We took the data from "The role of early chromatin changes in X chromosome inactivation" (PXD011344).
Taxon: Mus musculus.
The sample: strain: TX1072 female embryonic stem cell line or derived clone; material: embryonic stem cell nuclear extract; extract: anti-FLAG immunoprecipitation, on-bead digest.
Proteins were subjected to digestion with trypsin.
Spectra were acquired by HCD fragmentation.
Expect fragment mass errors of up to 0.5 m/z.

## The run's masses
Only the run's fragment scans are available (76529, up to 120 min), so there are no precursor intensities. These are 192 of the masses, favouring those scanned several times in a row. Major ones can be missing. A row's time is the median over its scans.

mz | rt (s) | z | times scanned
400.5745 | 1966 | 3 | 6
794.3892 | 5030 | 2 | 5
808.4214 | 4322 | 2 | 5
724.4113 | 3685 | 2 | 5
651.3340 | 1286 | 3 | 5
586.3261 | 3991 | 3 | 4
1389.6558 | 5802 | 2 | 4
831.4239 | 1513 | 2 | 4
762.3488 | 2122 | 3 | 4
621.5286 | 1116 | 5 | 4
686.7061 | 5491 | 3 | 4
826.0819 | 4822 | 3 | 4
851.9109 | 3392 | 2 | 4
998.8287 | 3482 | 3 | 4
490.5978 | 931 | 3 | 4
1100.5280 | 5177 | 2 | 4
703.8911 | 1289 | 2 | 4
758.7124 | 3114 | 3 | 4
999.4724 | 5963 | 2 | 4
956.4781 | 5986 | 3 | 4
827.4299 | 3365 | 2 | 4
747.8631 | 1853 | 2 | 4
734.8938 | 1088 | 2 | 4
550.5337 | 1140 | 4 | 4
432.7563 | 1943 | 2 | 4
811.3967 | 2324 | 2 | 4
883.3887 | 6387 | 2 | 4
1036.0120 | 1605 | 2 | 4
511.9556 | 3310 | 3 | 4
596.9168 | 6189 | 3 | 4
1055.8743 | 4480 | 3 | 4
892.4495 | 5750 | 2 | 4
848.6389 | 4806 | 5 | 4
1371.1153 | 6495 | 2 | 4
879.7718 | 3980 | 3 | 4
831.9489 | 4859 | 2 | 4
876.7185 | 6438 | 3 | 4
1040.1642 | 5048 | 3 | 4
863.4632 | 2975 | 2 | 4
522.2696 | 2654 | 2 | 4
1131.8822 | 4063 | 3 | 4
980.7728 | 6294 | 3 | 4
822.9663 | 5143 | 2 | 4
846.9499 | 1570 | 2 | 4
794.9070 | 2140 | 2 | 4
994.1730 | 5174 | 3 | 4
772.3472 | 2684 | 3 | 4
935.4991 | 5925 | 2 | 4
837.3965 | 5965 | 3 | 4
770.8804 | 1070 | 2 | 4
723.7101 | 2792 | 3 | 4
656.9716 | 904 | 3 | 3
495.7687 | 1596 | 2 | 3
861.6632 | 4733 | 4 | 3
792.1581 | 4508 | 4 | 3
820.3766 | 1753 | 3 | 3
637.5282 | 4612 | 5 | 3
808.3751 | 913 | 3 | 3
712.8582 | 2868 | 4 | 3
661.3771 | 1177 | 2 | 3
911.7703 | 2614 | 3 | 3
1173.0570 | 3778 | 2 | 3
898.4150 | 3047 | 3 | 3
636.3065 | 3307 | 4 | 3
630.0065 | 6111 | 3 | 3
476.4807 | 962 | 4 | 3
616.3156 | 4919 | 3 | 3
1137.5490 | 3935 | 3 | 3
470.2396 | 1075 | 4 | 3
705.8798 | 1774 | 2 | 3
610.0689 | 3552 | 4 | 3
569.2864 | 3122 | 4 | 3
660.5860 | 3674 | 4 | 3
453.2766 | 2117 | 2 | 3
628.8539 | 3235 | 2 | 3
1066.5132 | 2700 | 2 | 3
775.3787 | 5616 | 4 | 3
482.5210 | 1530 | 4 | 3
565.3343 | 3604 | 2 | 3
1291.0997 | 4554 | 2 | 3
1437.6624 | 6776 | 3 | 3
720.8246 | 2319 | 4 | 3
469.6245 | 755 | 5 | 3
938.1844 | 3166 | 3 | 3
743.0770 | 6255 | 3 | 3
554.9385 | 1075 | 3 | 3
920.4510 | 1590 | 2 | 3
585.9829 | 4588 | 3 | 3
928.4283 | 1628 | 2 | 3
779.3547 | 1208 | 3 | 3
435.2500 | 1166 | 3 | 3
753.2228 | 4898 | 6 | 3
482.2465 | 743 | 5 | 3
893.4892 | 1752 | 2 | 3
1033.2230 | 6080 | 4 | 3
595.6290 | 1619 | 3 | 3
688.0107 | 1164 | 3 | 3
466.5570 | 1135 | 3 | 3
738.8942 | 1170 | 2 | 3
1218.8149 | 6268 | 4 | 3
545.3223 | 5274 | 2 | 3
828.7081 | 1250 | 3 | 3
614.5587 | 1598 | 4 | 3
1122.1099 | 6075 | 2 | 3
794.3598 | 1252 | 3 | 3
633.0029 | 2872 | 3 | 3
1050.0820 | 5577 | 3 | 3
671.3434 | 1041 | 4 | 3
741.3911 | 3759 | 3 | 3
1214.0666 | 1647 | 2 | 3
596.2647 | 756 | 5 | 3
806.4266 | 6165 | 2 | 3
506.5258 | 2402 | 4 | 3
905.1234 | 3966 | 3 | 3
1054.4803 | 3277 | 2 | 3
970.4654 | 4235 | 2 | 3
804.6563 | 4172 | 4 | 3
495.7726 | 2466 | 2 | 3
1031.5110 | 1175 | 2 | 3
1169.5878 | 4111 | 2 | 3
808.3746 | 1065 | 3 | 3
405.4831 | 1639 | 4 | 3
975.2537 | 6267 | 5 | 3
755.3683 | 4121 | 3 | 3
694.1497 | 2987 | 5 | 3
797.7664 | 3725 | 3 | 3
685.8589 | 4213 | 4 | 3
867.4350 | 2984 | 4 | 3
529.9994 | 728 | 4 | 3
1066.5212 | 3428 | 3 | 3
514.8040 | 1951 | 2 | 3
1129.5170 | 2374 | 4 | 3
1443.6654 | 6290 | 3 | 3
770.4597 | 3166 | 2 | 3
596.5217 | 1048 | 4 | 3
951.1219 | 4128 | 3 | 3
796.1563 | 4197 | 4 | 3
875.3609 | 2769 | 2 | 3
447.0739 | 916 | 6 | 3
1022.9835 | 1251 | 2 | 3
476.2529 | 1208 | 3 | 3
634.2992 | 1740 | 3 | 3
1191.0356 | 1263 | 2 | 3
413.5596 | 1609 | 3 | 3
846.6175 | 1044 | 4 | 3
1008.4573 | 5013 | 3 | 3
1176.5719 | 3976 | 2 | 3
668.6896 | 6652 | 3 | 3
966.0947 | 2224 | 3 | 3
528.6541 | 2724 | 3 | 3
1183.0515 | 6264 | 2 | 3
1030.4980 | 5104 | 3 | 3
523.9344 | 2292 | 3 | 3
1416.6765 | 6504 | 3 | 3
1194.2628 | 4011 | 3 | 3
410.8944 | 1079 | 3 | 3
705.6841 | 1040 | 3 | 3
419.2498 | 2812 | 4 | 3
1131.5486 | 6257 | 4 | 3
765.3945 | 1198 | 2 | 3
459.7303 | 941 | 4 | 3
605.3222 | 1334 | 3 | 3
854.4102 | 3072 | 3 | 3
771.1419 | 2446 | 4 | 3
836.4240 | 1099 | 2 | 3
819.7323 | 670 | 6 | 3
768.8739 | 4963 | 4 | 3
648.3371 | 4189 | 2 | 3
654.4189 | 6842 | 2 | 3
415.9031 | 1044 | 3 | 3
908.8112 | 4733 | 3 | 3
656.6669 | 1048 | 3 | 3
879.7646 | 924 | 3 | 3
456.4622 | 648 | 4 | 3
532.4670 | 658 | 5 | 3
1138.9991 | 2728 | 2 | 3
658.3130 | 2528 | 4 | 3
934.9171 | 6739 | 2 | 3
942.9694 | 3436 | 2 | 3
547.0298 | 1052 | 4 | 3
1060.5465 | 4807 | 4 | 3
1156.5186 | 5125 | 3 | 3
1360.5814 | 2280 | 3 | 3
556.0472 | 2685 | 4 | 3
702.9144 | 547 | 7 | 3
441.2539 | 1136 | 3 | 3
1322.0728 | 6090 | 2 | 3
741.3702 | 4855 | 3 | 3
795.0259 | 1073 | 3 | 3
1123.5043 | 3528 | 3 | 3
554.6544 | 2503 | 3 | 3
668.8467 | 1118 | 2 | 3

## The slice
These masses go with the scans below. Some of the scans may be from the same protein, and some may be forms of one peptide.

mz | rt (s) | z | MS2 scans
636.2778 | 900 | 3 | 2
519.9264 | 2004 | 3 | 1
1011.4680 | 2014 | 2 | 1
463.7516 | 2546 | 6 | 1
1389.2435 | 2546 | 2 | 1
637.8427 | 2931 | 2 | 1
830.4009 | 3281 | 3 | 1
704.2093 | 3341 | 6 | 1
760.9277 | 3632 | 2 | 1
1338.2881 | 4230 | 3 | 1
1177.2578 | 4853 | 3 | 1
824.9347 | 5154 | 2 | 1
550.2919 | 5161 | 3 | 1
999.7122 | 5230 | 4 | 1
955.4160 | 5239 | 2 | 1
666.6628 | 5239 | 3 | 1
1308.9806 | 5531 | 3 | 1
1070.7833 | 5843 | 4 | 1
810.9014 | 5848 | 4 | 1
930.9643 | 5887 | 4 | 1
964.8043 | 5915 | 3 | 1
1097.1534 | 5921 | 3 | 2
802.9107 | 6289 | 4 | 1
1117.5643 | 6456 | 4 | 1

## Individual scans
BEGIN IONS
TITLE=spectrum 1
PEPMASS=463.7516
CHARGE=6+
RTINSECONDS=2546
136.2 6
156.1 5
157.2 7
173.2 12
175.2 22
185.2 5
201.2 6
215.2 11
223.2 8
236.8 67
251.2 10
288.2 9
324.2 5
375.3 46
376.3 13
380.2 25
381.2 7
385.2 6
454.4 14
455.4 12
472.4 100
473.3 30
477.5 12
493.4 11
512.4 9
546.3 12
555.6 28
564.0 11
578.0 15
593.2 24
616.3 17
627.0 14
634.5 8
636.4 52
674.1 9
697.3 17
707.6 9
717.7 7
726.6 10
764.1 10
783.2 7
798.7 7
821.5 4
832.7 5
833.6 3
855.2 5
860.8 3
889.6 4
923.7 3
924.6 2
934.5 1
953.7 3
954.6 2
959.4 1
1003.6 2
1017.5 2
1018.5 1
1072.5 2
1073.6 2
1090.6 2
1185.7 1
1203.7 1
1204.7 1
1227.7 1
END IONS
Proposed peptide: LEHLSVSHNHLTTLHGELSSLPSLR
Conf.: 99%
Ions assigned: 472.4 (y4) | 236.8 (y4²⁺) | 636.4 (b17³⁺) | 375.3 (y3) | 473.3 (y4 M+1) | 380.2 (b3) | 593.2 (b16³⁺) | 175.2 (y1) | 578.0 (b10²⁺) | 454.4 (y4-H2O) | 376.3 (y3 M+1) | 493.4 (b4) | 215.2 (a2) | 726.6 (b13-H2O²⁺) | 288.2 (y2) | 674.1 (b18³⁺) | 634.5 (b11²⁺) | 157.2 (y1-H2O) | 381.2 (b3 M+1) | 860.8 (b15²⁺) | 953.7 (b17²⁺) | 1017.5 (b9) | 1018.5 (b9 M+1)

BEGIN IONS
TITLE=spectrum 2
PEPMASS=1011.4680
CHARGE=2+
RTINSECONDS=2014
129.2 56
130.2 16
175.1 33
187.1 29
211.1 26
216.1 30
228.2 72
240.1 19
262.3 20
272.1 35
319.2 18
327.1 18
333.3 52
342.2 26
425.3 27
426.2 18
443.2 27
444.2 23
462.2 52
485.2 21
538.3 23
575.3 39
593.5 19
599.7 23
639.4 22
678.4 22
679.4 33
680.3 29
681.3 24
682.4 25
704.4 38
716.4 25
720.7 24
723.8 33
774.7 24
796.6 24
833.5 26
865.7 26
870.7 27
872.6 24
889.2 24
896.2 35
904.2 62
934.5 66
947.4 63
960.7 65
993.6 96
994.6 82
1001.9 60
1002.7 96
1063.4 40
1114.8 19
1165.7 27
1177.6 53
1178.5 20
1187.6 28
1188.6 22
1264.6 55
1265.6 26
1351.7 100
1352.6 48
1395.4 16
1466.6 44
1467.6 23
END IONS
Proposed peptide: VQNTLDSSNETEELEASR
Conf.: 99%
Ions assigned: 1351.7 (y12) | 1002.7 (p-H2O²⁺) | 228.2 (b2) | 934.5 (y8) | 1264.6 (y11) | 1177.6 (y10) | 462.2 (y4) | 333.3 (y3) | 1352.6 (y12 M+1) | 1466.6 (y13) | 1063.4 (y9) | 575.3 (y5) | 704.4 (y6) | 175.1 (y1) | 443.2 (b4) | 425.3 (b4-H2O) | 211.1 (b2-NH3) | 833.5 (y7) | 1265.6 (y11 M+1) | 342.2 (b3) | 538.3 (b5-H2O) | 1467.6 (y13 M+1) | 1178.5 (y10 M+1) | 262.3 (y2)

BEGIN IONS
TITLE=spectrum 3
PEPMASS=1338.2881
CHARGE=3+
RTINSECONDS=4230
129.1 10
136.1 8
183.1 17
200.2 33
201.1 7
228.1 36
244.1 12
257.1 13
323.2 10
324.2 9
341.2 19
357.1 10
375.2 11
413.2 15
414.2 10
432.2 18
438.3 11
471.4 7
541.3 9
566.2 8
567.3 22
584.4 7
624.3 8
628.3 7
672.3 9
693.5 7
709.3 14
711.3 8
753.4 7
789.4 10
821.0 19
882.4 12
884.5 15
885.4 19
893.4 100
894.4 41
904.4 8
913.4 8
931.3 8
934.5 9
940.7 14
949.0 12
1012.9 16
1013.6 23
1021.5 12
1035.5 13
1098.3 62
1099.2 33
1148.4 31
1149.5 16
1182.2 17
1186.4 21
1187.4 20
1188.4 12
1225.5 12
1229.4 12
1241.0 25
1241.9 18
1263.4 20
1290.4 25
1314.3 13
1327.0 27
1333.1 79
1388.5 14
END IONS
Proposed peptide: QVINEGEEPENFFWVGIGAQKPYDDDAEYMKHTR
Conf.: 90%
Ions assigned: 1098.3 (y19²⁺) | 228.1 (b2) | 200.2 (a2) | 567.3 (b5-NH3) | 341.2 (b3) | 821.0 (y13²⁺) | 1012.9 (y17²⁺) | 413.2 (y3) | 1035.5 (y8) | 1314.3 (y22²⁺) | 882.4 (b8-NH3) | 949.0 (y15²⁺) | 438.3 (b4-NH3) | 323.2 (b3-H2O) | 541.3 (y4) | 672.3 (y5) | 624.3 (b6-NH3) | 566.2 (b5-H2O) | 136.1 (Imm-Y) | 584.4 (b5) | 753.4 (b7-NH3)

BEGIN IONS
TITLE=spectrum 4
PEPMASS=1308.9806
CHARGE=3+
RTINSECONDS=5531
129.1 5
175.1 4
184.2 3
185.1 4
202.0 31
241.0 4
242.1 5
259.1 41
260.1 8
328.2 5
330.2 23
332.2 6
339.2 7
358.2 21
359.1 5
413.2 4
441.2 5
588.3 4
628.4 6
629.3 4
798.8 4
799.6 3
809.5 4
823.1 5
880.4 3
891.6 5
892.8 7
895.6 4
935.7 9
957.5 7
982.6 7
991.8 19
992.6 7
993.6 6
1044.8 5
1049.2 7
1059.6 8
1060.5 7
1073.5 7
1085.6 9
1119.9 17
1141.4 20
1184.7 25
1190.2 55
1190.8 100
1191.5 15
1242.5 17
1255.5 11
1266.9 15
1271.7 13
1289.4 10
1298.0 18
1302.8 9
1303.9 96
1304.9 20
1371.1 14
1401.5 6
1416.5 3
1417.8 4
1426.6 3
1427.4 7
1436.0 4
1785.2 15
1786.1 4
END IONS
Proposed peptide: NSGVPDDIFKLDDLSVLDLSHNQLTECPRELENAK
Conf.: 90%
Ions assigned: 1190.2 (y31³⁺) | 259.1 (b3) | 202.0 (b2) | 330.2 (a4) | 358.2 (b4) | 1141.4 (b21²⁺) | 991.8 (y17²⁺) | 1271.7 (y11-H2O) | 1255.5 (y22²⁺) | 1289.4 (y11) | 1059.6 (y9) | 1073.5 (b10) | 982.6 (y17-H2O²⁺) | 1049.2 (y18²⁺) | 332.2 (y3) | 359.1 (b4 M+1) | 129.1 (y1-H2O) | 891.6 (y15²⁺) | 823.1 (y14²⁺) | 242.1 (b3-NH3) | 241.0 (b3-H2O) | 185.1 (b2-NH3) | 1417.8 (y25-H2O²⁺) | 184.2 (b2-H2O) | 1416.5 (b13) | 1426.6 (y25²⁺)

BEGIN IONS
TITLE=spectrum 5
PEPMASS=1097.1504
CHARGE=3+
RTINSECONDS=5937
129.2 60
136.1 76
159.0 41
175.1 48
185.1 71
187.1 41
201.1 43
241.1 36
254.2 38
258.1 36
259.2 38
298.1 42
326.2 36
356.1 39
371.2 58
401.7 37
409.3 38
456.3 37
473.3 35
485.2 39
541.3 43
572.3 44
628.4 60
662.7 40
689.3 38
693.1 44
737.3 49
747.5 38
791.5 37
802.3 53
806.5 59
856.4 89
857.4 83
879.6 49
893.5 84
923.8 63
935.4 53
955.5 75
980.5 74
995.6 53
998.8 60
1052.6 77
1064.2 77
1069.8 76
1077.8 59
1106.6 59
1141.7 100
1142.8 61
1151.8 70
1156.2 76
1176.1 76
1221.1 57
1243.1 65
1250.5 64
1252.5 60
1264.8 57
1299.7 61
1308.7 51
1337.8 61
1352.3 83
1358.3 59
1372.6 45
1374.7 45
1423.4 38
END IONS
Proposed peptide: EGEEAAAEAEEKQPEEDFQCIVYFWQGR via the M+1 peak
Conf.: 20%
Not ruled out: EGEEAAAEAEEKQ(deam)PEEDFQCIVYFWQGR (20%); EGEEAAAEAEEKQPEEDFQ(deam)CIVYFWQGR (5%)
Ions assigned, taking the likeliest candidate: 856.4 (y6) | 136.1 (Imm-Y) | 955.5 (y7) | 1151.8 (y18²⁺) | 1299.7 (y10) | 995.6 (b18²⁺) | 175.1 (y1) | 187.1 (b2) | 159.0 (Imm-W)

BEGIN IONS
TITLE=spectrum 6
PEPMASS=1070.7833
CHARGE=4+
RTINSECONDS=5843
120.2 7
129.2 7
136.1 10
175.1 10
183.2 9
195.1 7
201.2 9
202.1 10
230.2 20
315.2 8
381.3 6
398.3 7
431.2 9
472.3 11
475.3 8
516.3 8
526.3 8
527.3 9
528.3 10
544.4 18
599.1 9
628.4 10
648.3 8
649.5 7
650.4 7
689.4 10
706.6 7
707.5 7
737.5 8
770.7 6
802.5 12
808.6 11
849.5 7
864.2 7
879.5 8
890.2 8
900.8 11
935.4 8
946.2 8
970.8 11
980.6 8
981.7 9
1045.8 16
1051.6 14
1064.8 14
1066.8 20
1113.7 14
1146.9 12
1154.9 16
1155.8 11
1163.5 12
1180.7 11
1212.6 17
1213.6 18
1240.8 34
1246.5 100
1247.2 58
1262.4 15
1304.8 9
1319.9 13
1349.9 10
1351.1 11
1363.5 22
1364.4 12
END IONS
Proposed peptide: TQSNLPTSLEGLSNLSDVDLSCNDLTRVP(ox)ECLYTLPSLR
Conf.: 30%
Ions assigned: 1246.5 (y34³⁺) | 1363.5 (y24²⁺) | 230.2 (b2) | 544.4 (b5) | 1212.6 (y21²⁺) | 1262.4 (y22²⁺) | 1051.6 (y28³⁺) | 1113.7 (y30³⁺) | 1319.9 (y23²⁺) | 472.3 (y4) | 1180.7 (y32³⁺) | 175.1 (y1) | 202.1 (a2) | 136.1 (Imm-Y) | 527.3 (b5-NH3) | 431.2 (b4) | 526.3 (b5-H2O) | 516.3 (a5) | 849.5 (y7) | 770.7 (y20³⁺)

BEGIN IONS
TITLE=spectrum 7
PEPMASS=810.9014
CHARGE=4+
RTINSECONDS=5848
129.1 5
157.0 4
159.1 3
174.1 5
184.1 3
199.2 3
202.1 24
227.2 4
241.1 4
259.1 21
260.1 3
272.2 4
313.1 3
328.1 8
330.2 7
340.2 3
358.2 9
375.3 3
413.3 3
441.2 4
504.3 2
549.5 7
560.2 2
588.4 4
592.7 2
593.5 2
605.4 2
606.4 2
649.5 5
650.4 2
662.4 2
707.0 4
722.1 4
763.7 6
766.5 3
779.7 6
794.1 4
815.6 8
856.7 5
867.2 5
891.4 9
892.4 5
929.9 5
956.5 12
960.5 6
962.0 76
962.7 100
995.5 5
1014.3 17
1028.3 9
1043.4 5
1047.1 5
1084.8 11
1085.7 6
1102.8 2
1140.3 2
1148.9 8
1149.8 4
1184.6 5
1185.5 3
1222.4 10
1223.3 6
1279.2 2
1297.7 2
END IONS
Relative to scan 4, this peptide measures about 684.34 Da lighter. Recurring here: scan 4's b2, b3 and b4. Moved by the same mass, divided by the ion's charge: scan 4's y9 to 375.3 (y3 here), y11 to 605.4 (y5 here), y15²⁺ to 549.5 (y9²⁺ here), y17²⁺ to 649.5 (y11²⁺ here), y18²⁺ to 707.0 (y12²⁺ here).
Proposed peptide: NSGVPDDIFKLDDLSVLDLSHNQLTECPR
Conf.: 99%
Ions assigned: 962.0 (y25³⁺) | 202.1 (b2) | 259.1 (b3) | 1084.8 (y19²⁺) | 1222.4 (y21²⁺) | 1028.3 (y18²⁺) | 891.4 (y23³⁺) | 358.2 (b4) | 1148.9 (y20²⁺) | 815.6 (y21³⁺) | 549.5 (y9²⁺) | 960.5 (y8) | 856.7 (y15²⁺) | 174.1 (a2) | 649.5 (y11²⁺) | 1184.6 (y10) | 707.0 (y12²⁺) | 241.1 (b3-H2O) | 272.2 (y2) | 184.1 (b2-H2O) | 375.3 (y3) | 340.2 (b4-H2O) | 1185.5 (y10 M+1) | 605.4 (y5) | 504.3 (y4) | 1297.7 (y11)

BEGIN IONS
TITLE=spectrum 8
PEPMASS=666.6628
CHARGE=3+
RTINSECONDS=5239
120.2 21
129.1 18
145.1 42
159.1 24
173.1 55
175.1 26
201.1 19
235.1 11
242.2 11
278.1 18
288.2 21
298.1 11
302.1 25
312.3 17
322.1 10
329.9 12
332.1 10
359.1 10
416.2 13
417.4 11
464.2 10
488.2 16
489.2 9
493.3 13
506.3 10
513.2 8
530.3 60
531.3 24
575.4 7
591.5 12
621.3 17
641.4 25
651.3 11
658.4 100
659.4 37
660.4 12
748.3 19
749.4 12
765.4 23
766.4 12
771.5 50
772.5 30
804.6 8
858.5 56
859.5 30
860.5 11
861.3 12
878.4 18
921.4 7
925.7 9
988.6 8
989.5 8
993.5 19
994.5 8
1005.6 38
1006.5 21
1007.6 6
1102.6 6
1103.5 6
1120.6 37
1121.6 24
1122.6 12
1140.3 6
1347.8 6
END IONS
Proposed peptide: TAEWYNIDFSLQNQLR
Conf.: 99%
Ions assigned: 658.4 (y5) | 530.3 (y4) | 858.5 (y7) | 173.1 (b2) | 771.5 (y6) | 145.1 (a2) | 1005.6 (y8) | 1120.6 (y9) | 659.4 (y5 M+1) | 859.5 (y7 M+1) | 772.5 (y6 M+1) | 175.1 (y1) | 302.1 (b3) | 641.4 (y5-NH3) | 1121.6 (y9 M+1) | 531.3 (y4 M+1) | 159.1 (Imm-W) | 765.4 (b6) | 1006.5 (y8 M+1) | 288.2 (y2) | 120.2 (Imm-F) | 748.3 (b6-NH3) | 993.5 (b8) | 878.4 (b7) | 488.2 (b4) | 416.2 (y3) | 329.9 (y5²⁺) | 766.4 (b6 M+1) | 861.3 (b7-NH3) | 749.4 (b6-NH3 M+1) | 651.3 (b5) | 994.5 (b8 M+1) | 988.6 (y8-NH3) | 513.2 (y4-NH3) | 1347.8 (y11) | 1103.5 (y9-NH3) | 1102.6 (y9-H2O)

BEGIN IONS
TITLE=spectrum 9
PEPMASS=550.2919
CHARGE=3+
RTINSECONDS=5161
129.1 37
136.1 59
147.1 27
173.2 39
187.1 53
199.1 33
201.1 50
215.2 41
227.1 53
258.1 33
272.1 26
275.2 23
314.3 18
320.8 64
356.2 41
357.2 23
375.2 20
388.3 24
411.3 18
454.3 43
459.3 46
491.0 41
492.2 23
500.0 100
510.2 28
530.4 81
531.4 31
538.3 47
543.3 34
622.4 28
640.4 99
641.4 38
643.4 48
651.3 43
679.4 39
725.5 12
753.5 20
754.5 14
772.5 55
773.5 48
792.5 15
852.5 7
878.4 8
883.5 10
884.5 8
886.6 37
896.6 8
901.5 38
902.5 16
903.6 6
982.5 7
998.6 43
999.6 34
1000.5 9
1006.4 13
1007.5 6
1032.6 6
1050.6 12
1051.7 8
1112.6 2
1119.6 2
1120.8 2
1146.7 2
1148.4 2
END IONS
Proposed peptide: TGLCYLPEELAALQK
Conf.: 99%
Ions assigned: 500.0 (y9²⁺) | 530.4 (y5) | 136.1 (Imm-Y) | 772.5 (y7) | 643.4 (y6) | 538.3 (b5) | 459.3 (y4) | 998.6 (y9) | 651.3 (b6) | 901.5 (y8) | 129.1 (y1-H2O) | 999.6 (y9 M+1) | 531.4 (y5 M+1) | 622.4 (b12-H2O²⁺) | 510.2 (a5) | 147.1 (y1) | 272.1 (b3) | 388.3 (y3) | 275.2 (y2) | 375.2 (b4) | 902.5 (y8 M+1) | 1006.4 (b9) | 883.5 (y8-H2O) | 1007.5 (b9 M+1) | 1119.6 (b10)

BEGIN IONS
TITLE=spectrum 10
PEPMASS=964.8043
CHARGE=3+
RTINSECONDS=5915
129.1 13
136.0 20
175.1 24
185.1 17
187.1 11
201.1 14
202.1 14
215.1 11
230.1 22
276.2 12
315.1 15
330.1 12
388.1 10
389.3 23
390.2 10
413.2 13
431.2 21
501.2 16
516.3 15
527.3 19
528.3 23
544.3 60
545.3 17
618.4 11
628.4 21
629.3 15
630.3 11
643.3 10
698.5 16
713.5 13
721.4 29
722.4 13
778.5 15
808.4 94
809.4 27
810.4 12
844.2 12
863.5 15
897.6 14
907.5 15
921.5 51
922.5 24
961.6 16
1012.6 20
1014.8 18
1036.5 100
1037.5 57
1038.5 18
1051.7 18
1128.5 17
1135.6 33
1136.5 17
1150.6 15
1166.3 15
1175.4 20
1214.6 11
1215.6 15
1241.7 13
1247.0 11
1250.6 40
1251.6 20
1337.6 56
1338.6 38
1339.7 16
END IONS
Proposed peptide: TQSNLPTSLEGLSNLSDVDLSCNDLTR
Conf.: 99%
Ions assigned: 1036.5 (y9) | 808.4 (y7) | 544.3 (b5) | 1037.5 (y9 M+1) | 1337.6 (y12) | 921.5 (y8) | 1250.6 (y11) | 1338.6 (y12 M+1) | 1135.6 (y10) | 721.4 (y6) | 809.4 (y7 M+1) | 175.1 (y1) | 922.5 (y8 M+1) | 389.3 (y3) | 230.1 (b2) | 431.2 (b4) | 1251.6 (y11 M+1) | 1175.4 (y22²⁺) | 527.3 (b5-NH3) | 545.3 (b5 M+1) | 1136.5 (y10 M+1) | 1128.5 (b11) | 516.3 (a5) | 778.5 (b15²⁺) | 202.1 (a2) | 722.4 (y6 M+1) | 1241.7 (b12) | 413.2 (b4-H2O) | 276.2 (y2) | 618.4 (y5)

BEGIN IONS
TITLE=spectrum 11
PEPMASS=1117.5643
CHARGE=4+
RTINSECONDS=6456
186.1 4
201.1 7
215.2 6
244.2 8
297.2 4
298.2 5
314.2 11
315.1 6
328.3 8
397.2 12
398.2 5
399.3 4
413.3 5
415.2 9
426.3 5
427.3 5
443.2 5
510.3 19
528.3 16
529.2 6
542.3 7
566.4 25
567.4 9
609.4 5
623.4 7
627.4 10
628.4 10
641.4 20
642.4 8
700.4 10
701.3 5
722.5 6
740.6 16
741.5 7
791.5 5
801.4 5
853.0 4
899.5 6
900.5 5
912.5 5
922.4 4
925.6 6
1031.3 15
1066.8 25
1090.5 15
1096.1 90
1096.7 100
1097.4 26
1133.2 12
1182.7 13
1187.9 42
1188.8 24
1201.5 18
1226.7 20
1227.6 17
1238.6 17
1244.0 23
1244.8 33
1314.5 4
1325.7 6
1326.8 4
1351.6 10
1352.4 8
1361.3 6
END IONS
Proposed peptide: AEITLLVQGQEPPGFWDVLGGEPSEIKNHVPDDFWPPQPK
Conf.: 90%
Ions assigned: 1187.9 (y21²⁺) | 566.4 (y5) | 641.4 (b6) | 1226.7 (y10) | 510.3 (b5-H2O) | 1227.6 (y10 M+1) | 528.3 (b5) | 740.6 (b7) | 1031.3 (y27³⁺) | 1182.7 (b11) | 397.2 (b4-H2O) | 314.2 (b3) | 567.4 (y5 M+1) | 415.2 (b4) | 642.4 (b6 M+1) | 244.2 (y2) | 623.4 (b6-H2O) | 201.1 (b2) | 741.5 (b7 M+1) | 722.5 (b7-H2O) | 1325.7 (y11) | 899.5 (y7) | 529.2 (b5 M+1) | 925.6 (b9) | 1326.8 (y11 M+1) | 853.0 (y14²⁺)

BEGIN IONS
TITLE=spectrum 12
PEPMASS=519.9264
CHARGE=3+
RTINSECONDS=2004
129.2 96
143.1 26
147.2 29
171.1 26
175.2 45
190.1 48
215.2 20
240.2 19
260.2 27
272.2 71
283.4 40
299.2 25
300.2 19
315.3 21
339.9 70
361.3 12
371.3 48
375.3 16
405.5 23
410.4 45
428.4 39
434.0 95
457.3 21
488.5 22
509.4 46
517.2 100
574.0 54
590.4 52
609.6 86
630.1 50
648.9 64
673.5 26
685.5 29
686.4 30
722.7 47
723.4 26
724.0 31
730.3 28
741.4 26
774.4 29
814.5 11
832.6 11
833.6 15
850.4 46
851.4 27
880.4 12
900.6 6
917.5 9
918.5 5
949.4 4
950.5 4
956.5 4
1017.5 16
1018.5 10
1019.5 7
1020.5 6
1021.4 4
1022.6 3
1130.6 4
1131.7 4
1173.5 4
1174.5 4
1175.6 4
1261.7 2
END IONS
Proposed peptide: LGQELC(triox)GMLHRPR
Conf.: 90%
Ions assigned: 434.0 (y7²⁺) | 272.2 (y2) | 339.9 (y5²⁺ or y8³⁺) | 630.1 (y10²⁺) | 722.7 (y12²⁺) | 509.4 (y8²⁺) | 410.4 (y3-H2O or b4-H2O) | 175.2 (y1) | 283.4 (y4²⁺) | 428.4 (y3) | 685.5 (y11-H2O²⁺) | 171.1 (b2) | 143.1 (a2) | 299.2 (b3) | 405.5 (y6²⁺) | 488.5 (b9-H2O²⁺) | 375.3 (b7²⁺) | 1017.5 (y8) | 880.4 (b8) | 1018.5 (y8 M+1)

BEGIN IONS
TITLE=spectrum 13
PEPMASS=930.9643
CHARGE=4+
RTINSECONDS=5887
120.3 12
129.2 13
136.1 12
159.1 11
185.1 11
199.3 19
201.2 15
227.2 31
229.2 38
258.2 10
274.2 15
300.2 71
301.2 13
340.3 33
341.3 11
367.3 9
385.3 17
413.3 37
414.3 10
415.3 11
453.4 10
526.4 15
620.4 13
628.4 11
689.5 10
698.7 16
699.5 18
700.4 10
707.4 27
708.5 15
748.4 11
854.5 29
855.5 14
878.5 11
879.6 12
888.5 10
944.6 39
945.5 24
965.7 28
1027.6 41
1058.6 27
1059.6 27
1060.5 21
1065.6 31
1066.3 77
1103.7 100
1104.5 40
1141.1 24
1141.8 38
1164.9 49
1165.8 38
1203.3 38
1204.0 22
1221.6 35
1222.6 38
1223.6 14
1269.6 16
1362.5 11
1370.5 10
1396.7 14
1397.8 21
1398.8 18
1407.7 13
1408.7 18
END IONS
Proposed peptide: IDALLDWVASVGSSERKPQ(deam)ASLPGMEQFSGACLEK
Conf.: 25%
Not ruled out: IDALLDWVASVGSSERKPQASLPGMEQFSGACLEK via the M+1 peak (5%); IDALLDWVASVGSSER(cit)KPQASLPGMEQFSGACLEK (5%)
Ions assigned, taking the likeliest candidate: 1103.7 (y31³⁺) | 1066.3 (y30³⁺) | 300.2 (b3) | 1164.9 (y33³⁺) | 1027.6 (b19²⁺) | 1222.6 (b12-H2O) | 229.2 (b2) | 413.3 (b4) | 854.5 (y8) | 707.4 (y7) | 385.3 (a4) | 1269.6 (y24²⁺) | 708.5 (y7 M+1) | 201.2 (a2) | 526.4 (b5) | 1396.7 (y13) | 855.5 (y8 M+1) | 1223.6 (b12-H2O M+1) | 620.4 (y6) | 129.2 (y1-H2O) | 120.3 (Imm-F) | 159.1 (Imm-W) | 414.3 (b4 M+1) | 258.2 (y2-H2O) | 1370.5 (b26²⁺)

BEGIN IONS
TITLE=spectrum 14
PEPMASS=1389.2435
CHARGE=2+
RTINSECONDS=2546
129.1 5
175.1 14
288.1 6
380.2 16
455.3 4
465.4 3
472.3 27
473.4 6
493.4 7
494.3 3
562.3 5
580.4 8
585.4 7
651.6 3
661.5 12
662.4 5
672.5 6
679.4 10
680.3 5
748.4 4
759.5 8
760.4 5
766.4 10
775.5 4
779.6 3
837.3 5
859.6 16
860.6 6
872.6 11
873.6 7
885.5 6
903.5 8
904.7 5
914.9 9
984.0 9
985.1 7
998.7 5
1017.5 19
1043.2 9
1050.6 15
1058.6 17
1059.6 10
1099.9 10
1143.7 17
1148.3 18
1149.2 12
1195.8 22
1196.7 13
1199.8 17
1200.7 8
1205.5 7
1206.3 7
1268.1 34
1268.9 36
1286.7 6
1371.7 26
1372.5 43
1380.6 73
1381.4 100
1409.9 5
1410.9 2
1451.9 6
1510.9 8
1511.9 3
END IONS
The same neutral mass as scan 1, in a different charge state and at about the same time. Recurring here: that scan's b3, b4, b9, y1, y2 and y4.
Proposed peptide: LEHLSVSHNHLTTLHGELSSLPSLR
Conf.: 99%
Ions assigned: 1380.6 (p-H2O²⁺) | 1268.1 (y23²⁺) | 472.3 (y4) | 1195.8 (y11) | 1017.5 (b9) | 1058.6 (y10) | 1199.8 (y22²⁺) | 380.2 (b3) | 175.1 (y1) | 1196.7 (y11 M+1) | 661.5 (b6-H2O) | 872.6 (y8) | 1059.6 (y10 M+1) | 1099.9 (y20²⁺) | 679.4 (b6) | 766.4 (b7) | 759.5 (y7) | 903.5 (b8) | 1510.9 (y14) | 580.4 (b5) | 585.4 (y5) | 873.6 (y8 M+1) | 493.4 (b4) | 1451.9 (b13-H2O) | 885.5 (b8-H2O) | 672.5 (y6) | 288.1 (y2) | 473.4 (y4 M+1) | 760.4 (y7 M+1) | 904.7 (b8 M+1) | 562.3 (b5-H2O) | 680.3 (b6 M+1) | 1409.9 (y13) | 662.4 (b6-H2O M+1) | 748.4 (b7-H2O) | 455.3 (y4-NH3) | 1511.9 (y14 M+1) | 465.4 (a4) | 494.3 (b4 M+1) | 1410.9 (y13 M+1)

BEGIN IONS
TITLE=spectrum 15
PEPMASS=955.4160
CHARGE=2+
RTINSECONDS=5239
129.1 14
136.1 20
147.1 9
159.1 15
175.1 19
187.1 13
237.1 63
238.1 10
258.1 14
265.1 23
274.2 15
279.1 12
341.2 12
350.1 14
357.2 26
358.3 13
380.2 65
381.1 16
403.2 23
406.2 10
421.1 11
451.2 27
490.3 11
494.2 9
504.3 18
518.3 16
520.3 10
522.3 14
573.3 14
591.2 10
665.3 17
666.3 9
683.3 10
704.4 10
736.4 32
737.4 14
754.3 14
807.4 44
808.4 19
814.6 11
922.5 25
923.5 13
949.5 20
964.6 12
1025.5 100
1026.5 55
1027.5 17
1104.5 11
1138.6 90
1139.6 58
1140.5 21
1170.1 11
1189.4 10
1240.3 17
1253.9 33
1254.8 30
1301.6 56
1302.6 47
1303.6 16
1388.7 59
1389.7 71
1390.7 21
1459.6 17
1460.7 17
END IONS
Proposed peptide: TYDAASYLCDAAFDEVR
Conf.: 99%
Ions assigned: 1025.5 (y9) | 1138.6 (y10) | 380.2 (b3) | 237.1 (a2) | 1388.7 (y12) | 1139.6 (y10 M+1) | 1301.6 (y11) | 1026.5 (y9 M+1) | 1302.6 (y11 M+1) | 807.4 (y7) | 736.4 (y6) | 451.2 (b4) | 922.5 (y8) | 265.1 (b2) | 403.2 (y3) | 136.1 (Imm-Y) | 175.1 (y1) | 808.4 (y7 M+1) | 504.3 (b5-H2O) | 665.3 (y5) | 1460.7 (y13 M+1) | 1459.6 (y13) | 381.1 (b3 M+1) | 518.3 (y4) | 274.2 (y2) | 522.3 (b5) | 737.4 (y6 M+1) | 754.3 (b7-H2O) | 923.5 (y8 M+1) | 814.6 (y15-H2O²⁺) | 591.2 (b6-H2O) | 666.3 (y5 M+1) | 494.2 (a5)

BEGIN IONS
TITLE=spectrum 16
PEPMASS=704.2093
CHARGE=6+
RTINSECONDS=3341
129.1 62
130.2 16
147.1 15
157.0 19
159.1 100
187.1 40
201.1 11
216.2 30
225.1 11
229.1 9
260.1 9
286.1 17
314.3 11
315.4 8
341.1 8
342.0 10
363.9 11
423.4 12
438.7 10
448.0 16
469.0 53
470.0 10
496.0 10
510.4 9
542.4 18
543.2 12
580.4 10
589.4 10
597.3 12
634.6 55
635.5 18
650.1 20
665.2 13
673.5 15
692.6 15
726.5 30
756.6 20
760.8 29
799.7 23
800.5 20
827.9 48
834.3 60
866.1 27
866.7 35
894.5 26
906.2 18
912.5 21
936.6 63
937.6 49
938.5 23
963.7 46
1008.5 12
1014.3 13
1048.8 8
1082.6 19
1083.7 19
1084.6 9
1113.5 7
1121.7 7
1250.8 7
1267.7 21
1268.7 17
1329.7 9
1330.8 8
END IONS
Proposed peptide: SVVSHSLTTLGVEVSKPPPQHDKIEASEPSFPLHESILK
Conf.: 90%
Ions assigned: 159.1 (a2) | 936.6 (y8) | 129.1 (y1-H2O) | 634.6 (y11²⁺) | 469.0 (y8²⁺) | 187.1 (b2) | 726.5 (y6) | 894.5 (b9-H2O) | 1267.7 (y11) | 912.5 (b9) | 1082.6 (b11) | 1083.7 (y9) | 1268.7 (y11 M+1) | 286.1 (b3) | 147.1 (y1) | 597.3 (b6) | 363.9 (y6²⁺) | 589.4 (y5) | 510.4 (b5) | 1084.6 (y9 M+1) | 260.1 (y2)

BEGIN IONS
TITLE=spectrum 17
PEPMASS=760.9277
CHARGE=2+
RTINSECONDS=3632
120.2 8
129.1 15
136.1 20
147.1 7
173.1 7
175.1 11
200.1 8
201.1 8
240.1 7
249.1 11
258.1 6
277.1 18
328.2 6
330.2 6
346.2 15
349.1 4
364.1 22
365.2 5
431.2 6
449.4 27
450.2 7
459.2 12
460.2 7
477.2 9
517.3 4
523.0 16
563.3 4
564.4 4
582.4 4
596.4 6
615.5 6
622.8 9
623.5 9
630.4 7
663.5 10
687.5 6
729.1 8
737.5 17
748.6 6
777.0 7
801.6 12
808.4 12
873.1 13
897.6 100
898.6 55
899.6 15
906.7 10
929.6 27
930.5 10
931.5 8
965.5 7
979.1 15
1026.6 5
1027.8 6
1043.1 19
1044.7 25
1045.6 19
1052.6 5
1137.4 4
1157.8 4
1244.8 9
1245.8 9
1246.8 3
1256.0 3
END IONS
Proposed peptide: FESLFPGKLEVVR
Conf.: 99%
Ions assigned: 897.6 (y8) | 898.6 (y8 M+1) | 449.4 (y8²⁺ or a4) | 1044.7 (y9) | 364.1 (b3) | 1045.6 (y9 M+1) | 277.1 (b2) | 523.0 (y9²⁺) | 346.2 (b3-H2O) | 459.2 (b4-H2O) | 175.1 (y1) | 249.1 (a2) | 622.8 (y11²⁺) | 477.2 (b4) | 1244.8 (y11) | 1245.8 (y11 M+1) | 687.5 (y12²⁺) | 596.4 (a5) | 615.5 (y5) | 1026.6 (y9-H2O) | 365.2 (b3 M+1) | 1157.8 (y10)

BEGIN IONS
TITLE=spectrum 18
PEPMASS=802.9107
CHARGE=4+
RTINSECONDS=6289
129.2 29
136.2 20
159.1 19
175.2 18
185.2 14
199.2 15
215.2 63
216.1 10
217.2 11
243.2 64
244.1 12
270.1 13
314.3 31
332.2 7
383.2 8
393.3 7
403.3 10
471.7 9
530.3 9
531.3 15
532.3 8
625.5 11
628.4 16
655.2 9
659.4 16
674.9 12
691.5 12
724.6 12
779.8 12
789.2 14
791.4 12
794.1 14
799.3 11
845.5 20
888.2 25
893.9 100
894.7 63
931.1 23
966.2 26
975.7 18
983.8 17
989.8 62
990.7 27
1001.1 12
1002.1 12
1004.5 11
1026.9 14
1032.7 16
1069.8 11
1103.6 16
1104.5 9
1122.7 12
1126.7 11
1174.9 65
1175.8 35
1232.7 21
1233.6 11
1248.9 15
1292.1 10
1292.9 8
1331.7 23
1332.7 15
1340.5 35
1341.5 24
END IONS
Proposed peptide: IEASEPSFPLHESILKVVEEEWQQIDR
Conf.: 99%
Ions assigned: 893.9 (y22³⁺ or b23³⁺) | 1174.9 (y19²⁺) | 243.2 (b2) | 215.2 (a2) | 1340.5 (y22²⁺) | 314.3 (b3) | 966.2 (y24³⁺) | 1331.7 (y10) | 1232.7 (y9) | 845.5 (y6) | 159.1 (Imm-W) | 175.2 (y1) | 659.4 (y5) | 1032.7 (y26³⁺) | 1103.6 (y8) | 1332.7 (y10 M+1) | 531.3 (y4) | 1001.1 (y16²⁺) | 1069.8 (y17²⁺) | 1233.6 (y9 M+1) | 1292.1 (y21²⁺) | 403.3 (y3) | 1104.5 (y8 M+1) | 530.3 (b5) | 383.2 (b4-H2O)

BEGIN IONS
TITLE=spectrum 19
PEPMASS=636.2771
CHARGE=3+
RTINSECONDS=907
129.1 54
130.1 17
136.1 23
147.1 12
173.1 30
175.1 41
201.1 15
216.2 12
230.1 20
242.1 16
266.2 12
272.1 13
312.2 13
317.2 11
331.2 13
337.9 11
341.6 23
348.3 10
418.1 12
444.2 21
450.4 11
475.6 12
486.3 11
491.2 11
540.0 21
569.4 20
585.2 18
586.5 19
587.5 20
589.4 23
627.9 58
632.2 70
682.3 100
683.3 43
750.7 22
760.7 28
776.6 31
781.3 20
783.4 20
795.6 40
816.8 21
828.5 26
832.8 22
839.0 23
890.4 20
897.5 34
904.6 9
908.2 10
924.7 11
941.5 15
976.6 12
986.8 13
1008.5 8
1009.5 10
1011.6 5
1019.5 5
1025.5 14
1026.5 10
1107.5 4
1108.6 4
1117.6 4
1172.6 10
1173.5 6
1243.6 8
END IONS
Proposed peptide: GGDSGSCVAFQNTPGSEHR via the M+1 peak
Conf.: 99%
Ions assigned: 682.3 (y6) | 683.3 (y6 M+1) | 175.1 (y1) | 795.6 (y15²⁺) | 897.5 (y8) | 839.0 (y16²⁺) | 230.1 (b3) | 783.4 (y7) | 585.2 (y5) | 1025.5 (y9) | 312.2 (y2) | 317.2 (b4) | 1026.5 (y9 M+1) | 1172.6 (y10) | 1009.5 (b11) | 1243.6 (y11) | 1173.5 (y10 M+1)

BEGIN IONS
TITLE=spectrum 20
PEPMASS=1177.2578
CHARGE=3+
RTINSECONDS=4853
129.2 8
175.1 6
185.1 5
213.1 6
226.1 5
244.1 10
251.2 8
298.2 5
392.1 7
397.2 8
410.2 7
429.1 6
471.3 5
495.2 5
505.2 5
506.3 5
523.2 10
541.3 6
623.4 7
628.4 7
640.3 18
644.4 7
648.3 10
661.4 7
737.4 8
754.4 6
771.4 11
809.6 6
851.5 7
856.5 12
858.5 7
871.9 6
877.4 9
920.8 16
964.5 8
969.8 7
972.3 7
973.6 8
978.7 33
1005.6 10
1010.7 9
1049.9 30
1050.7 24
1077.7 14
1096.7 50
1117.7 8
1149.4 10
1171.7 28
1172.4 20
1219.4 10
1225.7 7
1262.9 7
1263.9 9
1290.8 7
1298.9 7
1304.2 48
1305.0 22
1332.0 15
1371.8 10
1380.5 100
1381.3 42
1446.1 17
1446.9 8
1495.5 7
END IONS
Relative to scan 8, this peptide measures about 1531.79 Da heavier. Recurring here: scan 8's y1, y7 and y8.
Proposed peptide: ENPSLVMPPKPADRTAEWYNIDFSLQNQLR
Conf.: 90%
Ions assigned: 1380.5 (y23²⁺ or b24²⁺) | 1096.7 (y28³⁺) | 640.3 (b6) | 1446.1 (y24²⁺) | 920.8 (y23³⁺ or b24³⁺) | 1332.0 (y22²⁺) | 1077.7 (y17²⁺) | 771.4 (b7 or y6) | 1219.4 (y20²⁺) | 523.2 (b5-H2O) | 244.1 (b2) | 1005.6 (y8) | 1149.4 (b20²⁺) | 1010.7 (b18²⁺) | 964.5 (y24³⁺) | 623.4 (b6-NH3) | 1495.5 (y25²⁺) | 851.5 (b8-NH3) | 858.5 (y7) | 410.2 (b4-H2O) | 175.1 (y1) | 541.3 (b5) | 226.1 (b2-H2O)

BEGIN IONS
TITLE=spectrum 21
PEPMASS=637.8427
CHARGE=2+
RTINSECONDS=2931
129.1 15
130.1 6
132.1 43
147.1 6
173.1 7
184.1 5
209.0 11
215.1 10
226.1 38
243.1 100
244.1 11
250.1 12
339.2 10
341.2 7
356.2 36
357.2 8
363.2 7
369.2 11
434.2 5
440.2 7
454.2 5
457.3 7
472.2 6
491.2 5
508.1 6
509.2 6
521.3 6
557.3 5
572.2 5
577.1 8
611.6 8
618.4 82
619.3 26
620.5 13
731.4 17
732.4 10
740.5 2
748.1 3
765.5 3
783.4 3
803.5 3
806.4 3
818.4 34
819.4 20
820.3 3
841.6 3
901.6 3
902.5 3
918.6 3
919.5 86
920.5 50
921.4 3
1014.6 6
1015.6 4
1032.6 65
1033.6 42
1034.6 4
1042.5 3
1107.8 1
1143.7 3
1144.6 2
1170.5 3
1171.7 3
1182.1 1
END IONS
Proposed peptide: NQLTSLPSAICK
Conf.: 99%
Ions assigned: 243.1 (b2) | 919.5 (y9) | 618.4 (y6) | 1032.6 (y10) | 920.5 (y9 M+1) | 1033.6 (y10 M+1) | 226.1 (b2-NH3) | 356.2 (b3) | 818.4 (y8) | 619.3 (y6 M+1) | 819.4 (y8 M+1) | 731.4 (y7) | 129.1 (y1-H2O) | 250.1 (y2) | 215.1 (a2) | 339.2 (b3-NH3) | 732.4 (y7 M+1) | 357.2 (b3 M+1) | 363.2 (y3) | 457.3 (b4) | 440.2 (b4-NH3) | 147.1 (y1) | 521.3 (y5) | 1014.6 (y10-H2O) | 434.2 (y4) | 902.5 (y9-NH3) | 901.6 (y9-H2O) | 1143.7 (y11-NH3) | 1144.6 (y11-NH3 M+1)

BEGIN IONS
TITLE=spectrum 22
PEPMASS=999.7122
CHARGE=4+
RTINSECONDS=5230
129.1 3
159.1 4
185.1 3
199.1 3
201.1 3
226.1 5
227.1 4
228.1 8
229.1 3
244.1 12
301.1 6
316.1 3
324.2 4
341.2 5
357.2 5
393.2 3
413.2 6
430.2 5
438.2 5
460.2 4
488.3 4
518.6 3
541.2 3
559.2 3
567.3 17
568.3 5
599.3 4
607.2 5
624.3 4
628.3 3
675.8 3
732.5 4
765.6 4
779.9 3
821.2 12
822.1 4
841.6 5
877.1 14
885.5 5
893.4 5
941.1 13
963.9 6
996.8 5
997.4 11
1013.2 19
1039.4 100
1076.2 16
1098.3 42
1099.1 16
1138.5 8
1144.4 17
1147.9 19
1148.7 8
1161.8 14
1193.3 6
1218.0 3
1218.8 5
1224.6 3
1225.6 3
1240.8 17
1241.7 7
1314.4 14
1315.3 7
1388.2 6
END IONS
Relative to scan 3, the neutral mass is about 17.02 Da lighter. Shared peaks include that scan's y3, y4, y13²⁺, y17²⁺, y19²⁺ and y22²⁺. Moved by the same mass: that scan's b3 to 324.2, b5 to 567.3.
Proposed peptide: (pyro)-QVINEGEEPENFFWVGIGAQKPYDDDAEYMKHTR
Conf.: 90%
Ions assigned: 1098.3 (y19²⁺) | 1013.2 (y17²⁺) | 1147.9 (y20²⁺) | 1240.8 (y21²⁺) | 567.3 (b5) | 1076.2 (y27-H2O³⁺ or y27-NH3³⁺) | 1314.4 (y22²⁺) | 821.2 (y13²⁺) | 413.2 (y3) | 568.3 (b5 M+1) | 438.2 (b4) | 607.2 (b6-NH3) | 159.1 (Imm-W) | 324.2 (b3) | 624.3 (b6) | 541.2 (y4)

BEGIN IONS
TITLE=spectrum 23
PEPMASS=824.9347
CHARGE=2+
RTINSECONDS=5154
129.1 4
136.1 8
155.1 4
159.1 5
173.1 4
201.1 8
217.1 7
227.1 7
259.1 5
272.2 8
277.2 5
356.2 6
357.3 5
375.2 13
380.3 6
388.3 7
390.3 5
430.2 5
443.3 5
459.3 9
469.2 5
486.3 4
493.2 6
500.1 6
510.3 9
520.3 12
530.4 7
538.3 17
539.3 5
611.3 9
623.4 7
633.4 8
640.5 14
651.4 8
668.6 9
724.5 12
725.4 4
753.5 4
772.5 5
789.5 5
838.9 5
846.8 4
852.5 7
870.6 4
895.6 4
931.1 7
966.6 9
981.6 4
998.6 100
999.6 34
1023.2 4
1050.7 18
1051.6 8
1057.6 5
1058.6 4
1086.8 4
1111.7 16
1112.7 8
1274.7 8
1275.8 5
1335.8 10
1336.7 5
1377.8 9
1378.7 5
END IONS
The same neutral mass as scan 9, in a different charge state and at about the same time. Shared peaks include that scan's b5, b6, y3, y4, y5, y7, y9 and y9²⁺.
Proposed peptide: TGLCYLPEELAALQK
Conf.: 99%
Ions assigned: 998.6 (y9) | 999.6 (y9 M+1) | 538.3 (b5) | 1111.7 (y10) | 375.2 (b4) | 520.3 (b5-H2O) | 459.3 (y4) | 510.3 (a5) | 1377.8 (y12) | 1274.7 (y11) | 651.4 (b6) | 1112.7 (y10 M+1) | 136.1 (Imm-Y) | 272.2 (b3) | 633.4 (b6-H2O) | 623.4 (a6) | 530.4 (y5) | 388.3 (y3) | 500.1 (y9²⁺) | 159.1 (b2) | 539.3 (b5 M+1) | 772.5 (y7) | 1275.8 (y11 M+1) | 1378.7 (y12 M+1) | 981.6 (y9-NH3) | 129.1 (y1-H2O)

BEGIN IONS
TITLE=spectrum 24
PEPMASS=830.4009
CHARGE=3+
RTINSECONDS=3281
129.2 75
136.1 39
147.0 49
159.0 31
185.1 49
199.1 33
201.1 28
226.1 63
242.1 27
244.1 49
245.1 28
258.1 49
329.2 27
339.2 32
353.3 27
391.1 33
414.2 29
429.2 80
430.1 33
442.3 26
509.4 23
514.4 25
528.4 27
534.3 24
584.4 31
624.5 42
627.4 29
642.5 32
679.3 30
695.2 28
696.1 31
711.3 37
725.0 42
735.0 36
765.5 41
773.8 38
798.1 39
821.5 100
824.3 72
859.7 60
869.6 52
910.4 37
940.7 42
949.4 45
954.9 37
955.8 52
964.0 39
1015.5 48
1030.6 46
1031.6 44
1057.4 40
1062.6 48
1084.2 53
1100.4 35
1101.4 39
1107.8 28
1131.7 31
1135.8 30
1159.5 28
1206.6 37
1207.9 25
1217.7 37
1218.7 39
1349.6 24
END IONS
Proposed peptide: unknown

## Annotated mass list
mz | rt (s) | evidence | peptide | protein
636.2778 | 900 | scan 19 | GGDSGSCVAFQNTPGSEHR via the M+1 peak | Tmpo
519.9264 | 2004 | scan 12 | LGQELC(triox)GMLHRPR | Flii
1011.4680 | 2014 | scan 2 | VQNTLDSSNETEELEASR | Fbxo5
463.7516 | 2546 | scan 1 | LEHLSVSHNHLTTLHGELSSLPSLR | Flii
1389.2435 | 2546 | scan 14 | LEHLSVSHNHLTTLHGELSSLPSLR | Flii
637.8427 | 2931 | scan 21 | NQLTSLPSAICK | Flii
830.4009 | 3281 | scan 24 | unknown | -
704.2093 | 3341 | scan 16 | SVVSHSLTTLGVEVSKPPPQHDKIEASEPSFPLHESILK | Tmpo
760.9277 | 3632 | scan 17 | FESLFPGKLEVVR | Flii
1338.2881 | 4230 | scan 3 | QVINEGEEPENFFWVGIGAQKPYDDDAEYMKHTR | Flii
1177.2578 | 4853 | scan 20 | ENPSLVMPPKPADRTAEWYNIDFSLQNQLR | Flii
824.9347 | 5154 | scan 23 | TGLCYLPEELAALQK | Flii
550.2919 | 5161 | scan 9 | TGLCYLPEELAALQK | Flii
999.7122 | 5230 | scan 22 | (pyro)-QVINEGEEPENFFWVGIGAQKPYDDDAEYMKHTR | Flii
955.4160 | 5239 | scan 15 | TYDAASYLCDAAFDEVR | Tmpo
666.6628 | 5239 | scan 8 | TAEWYNIDFSLQNQLR | Flii
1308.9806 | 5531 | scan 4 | NSGVPDDIFKLDDLSVLDLSHNQLTECPRELENAK | Flii
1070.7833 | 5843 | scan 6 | TQSNLPTSLEGLSNLSDVDLSCNDLTRVP(ox)ECLYTLPSLR (only a guess) | Flii, if the peptide is right
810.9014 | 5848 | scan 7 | NSGVPDDIFKLDDLSVLDLSHNQLTECPR | Flii
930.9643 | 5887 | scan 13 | IDALLDWVASVGSSERKPQ(deam)ASLPGMEQFSGACLEK (only a guess) | Macf1, if the peptide is right
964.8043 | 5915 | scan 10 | TQSNLPTSLEGLSNLSDVDLSCNDLTR | Flii
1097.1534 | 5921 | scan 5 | EGEEAAAEAEEKQPEEDFQCIVYFWQGR via the M+1 peak (only a guess) | Flii, if the peptide is right
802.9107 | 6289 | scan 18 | IEASEPSFPLHESILKVVEEEWQQIDR | Tmpo
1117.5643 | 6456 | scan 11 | AEITLLVQGQEPPGFWDVLGGEPSEIKNHVPDDFWPPQPK | Flii

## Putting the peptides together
- Scans 1, 3, 4, 7, 8, 9, 10, 11, 12, 14, 17, 20, 21, 22 and 23: 12 peptides of Protein flightless-1 homolog (Flii, Q9JJ28). These scans cover residues 43-82, 93-127, 211-237, 279-290, 372-401, 688-727, 803-815, 1010-1022 and 1134-1167 of its 1271 residues. Scans 5 and 6 may belong here too.
- Scans 15, 16, 18 and 19: 4 peptides of Lamina-associated polypeptide 2, isoforms alpha/zeta (Tmpo, Q61033). These scans cover residues 437-455, 461-510 and 620-636 of its 693 residues.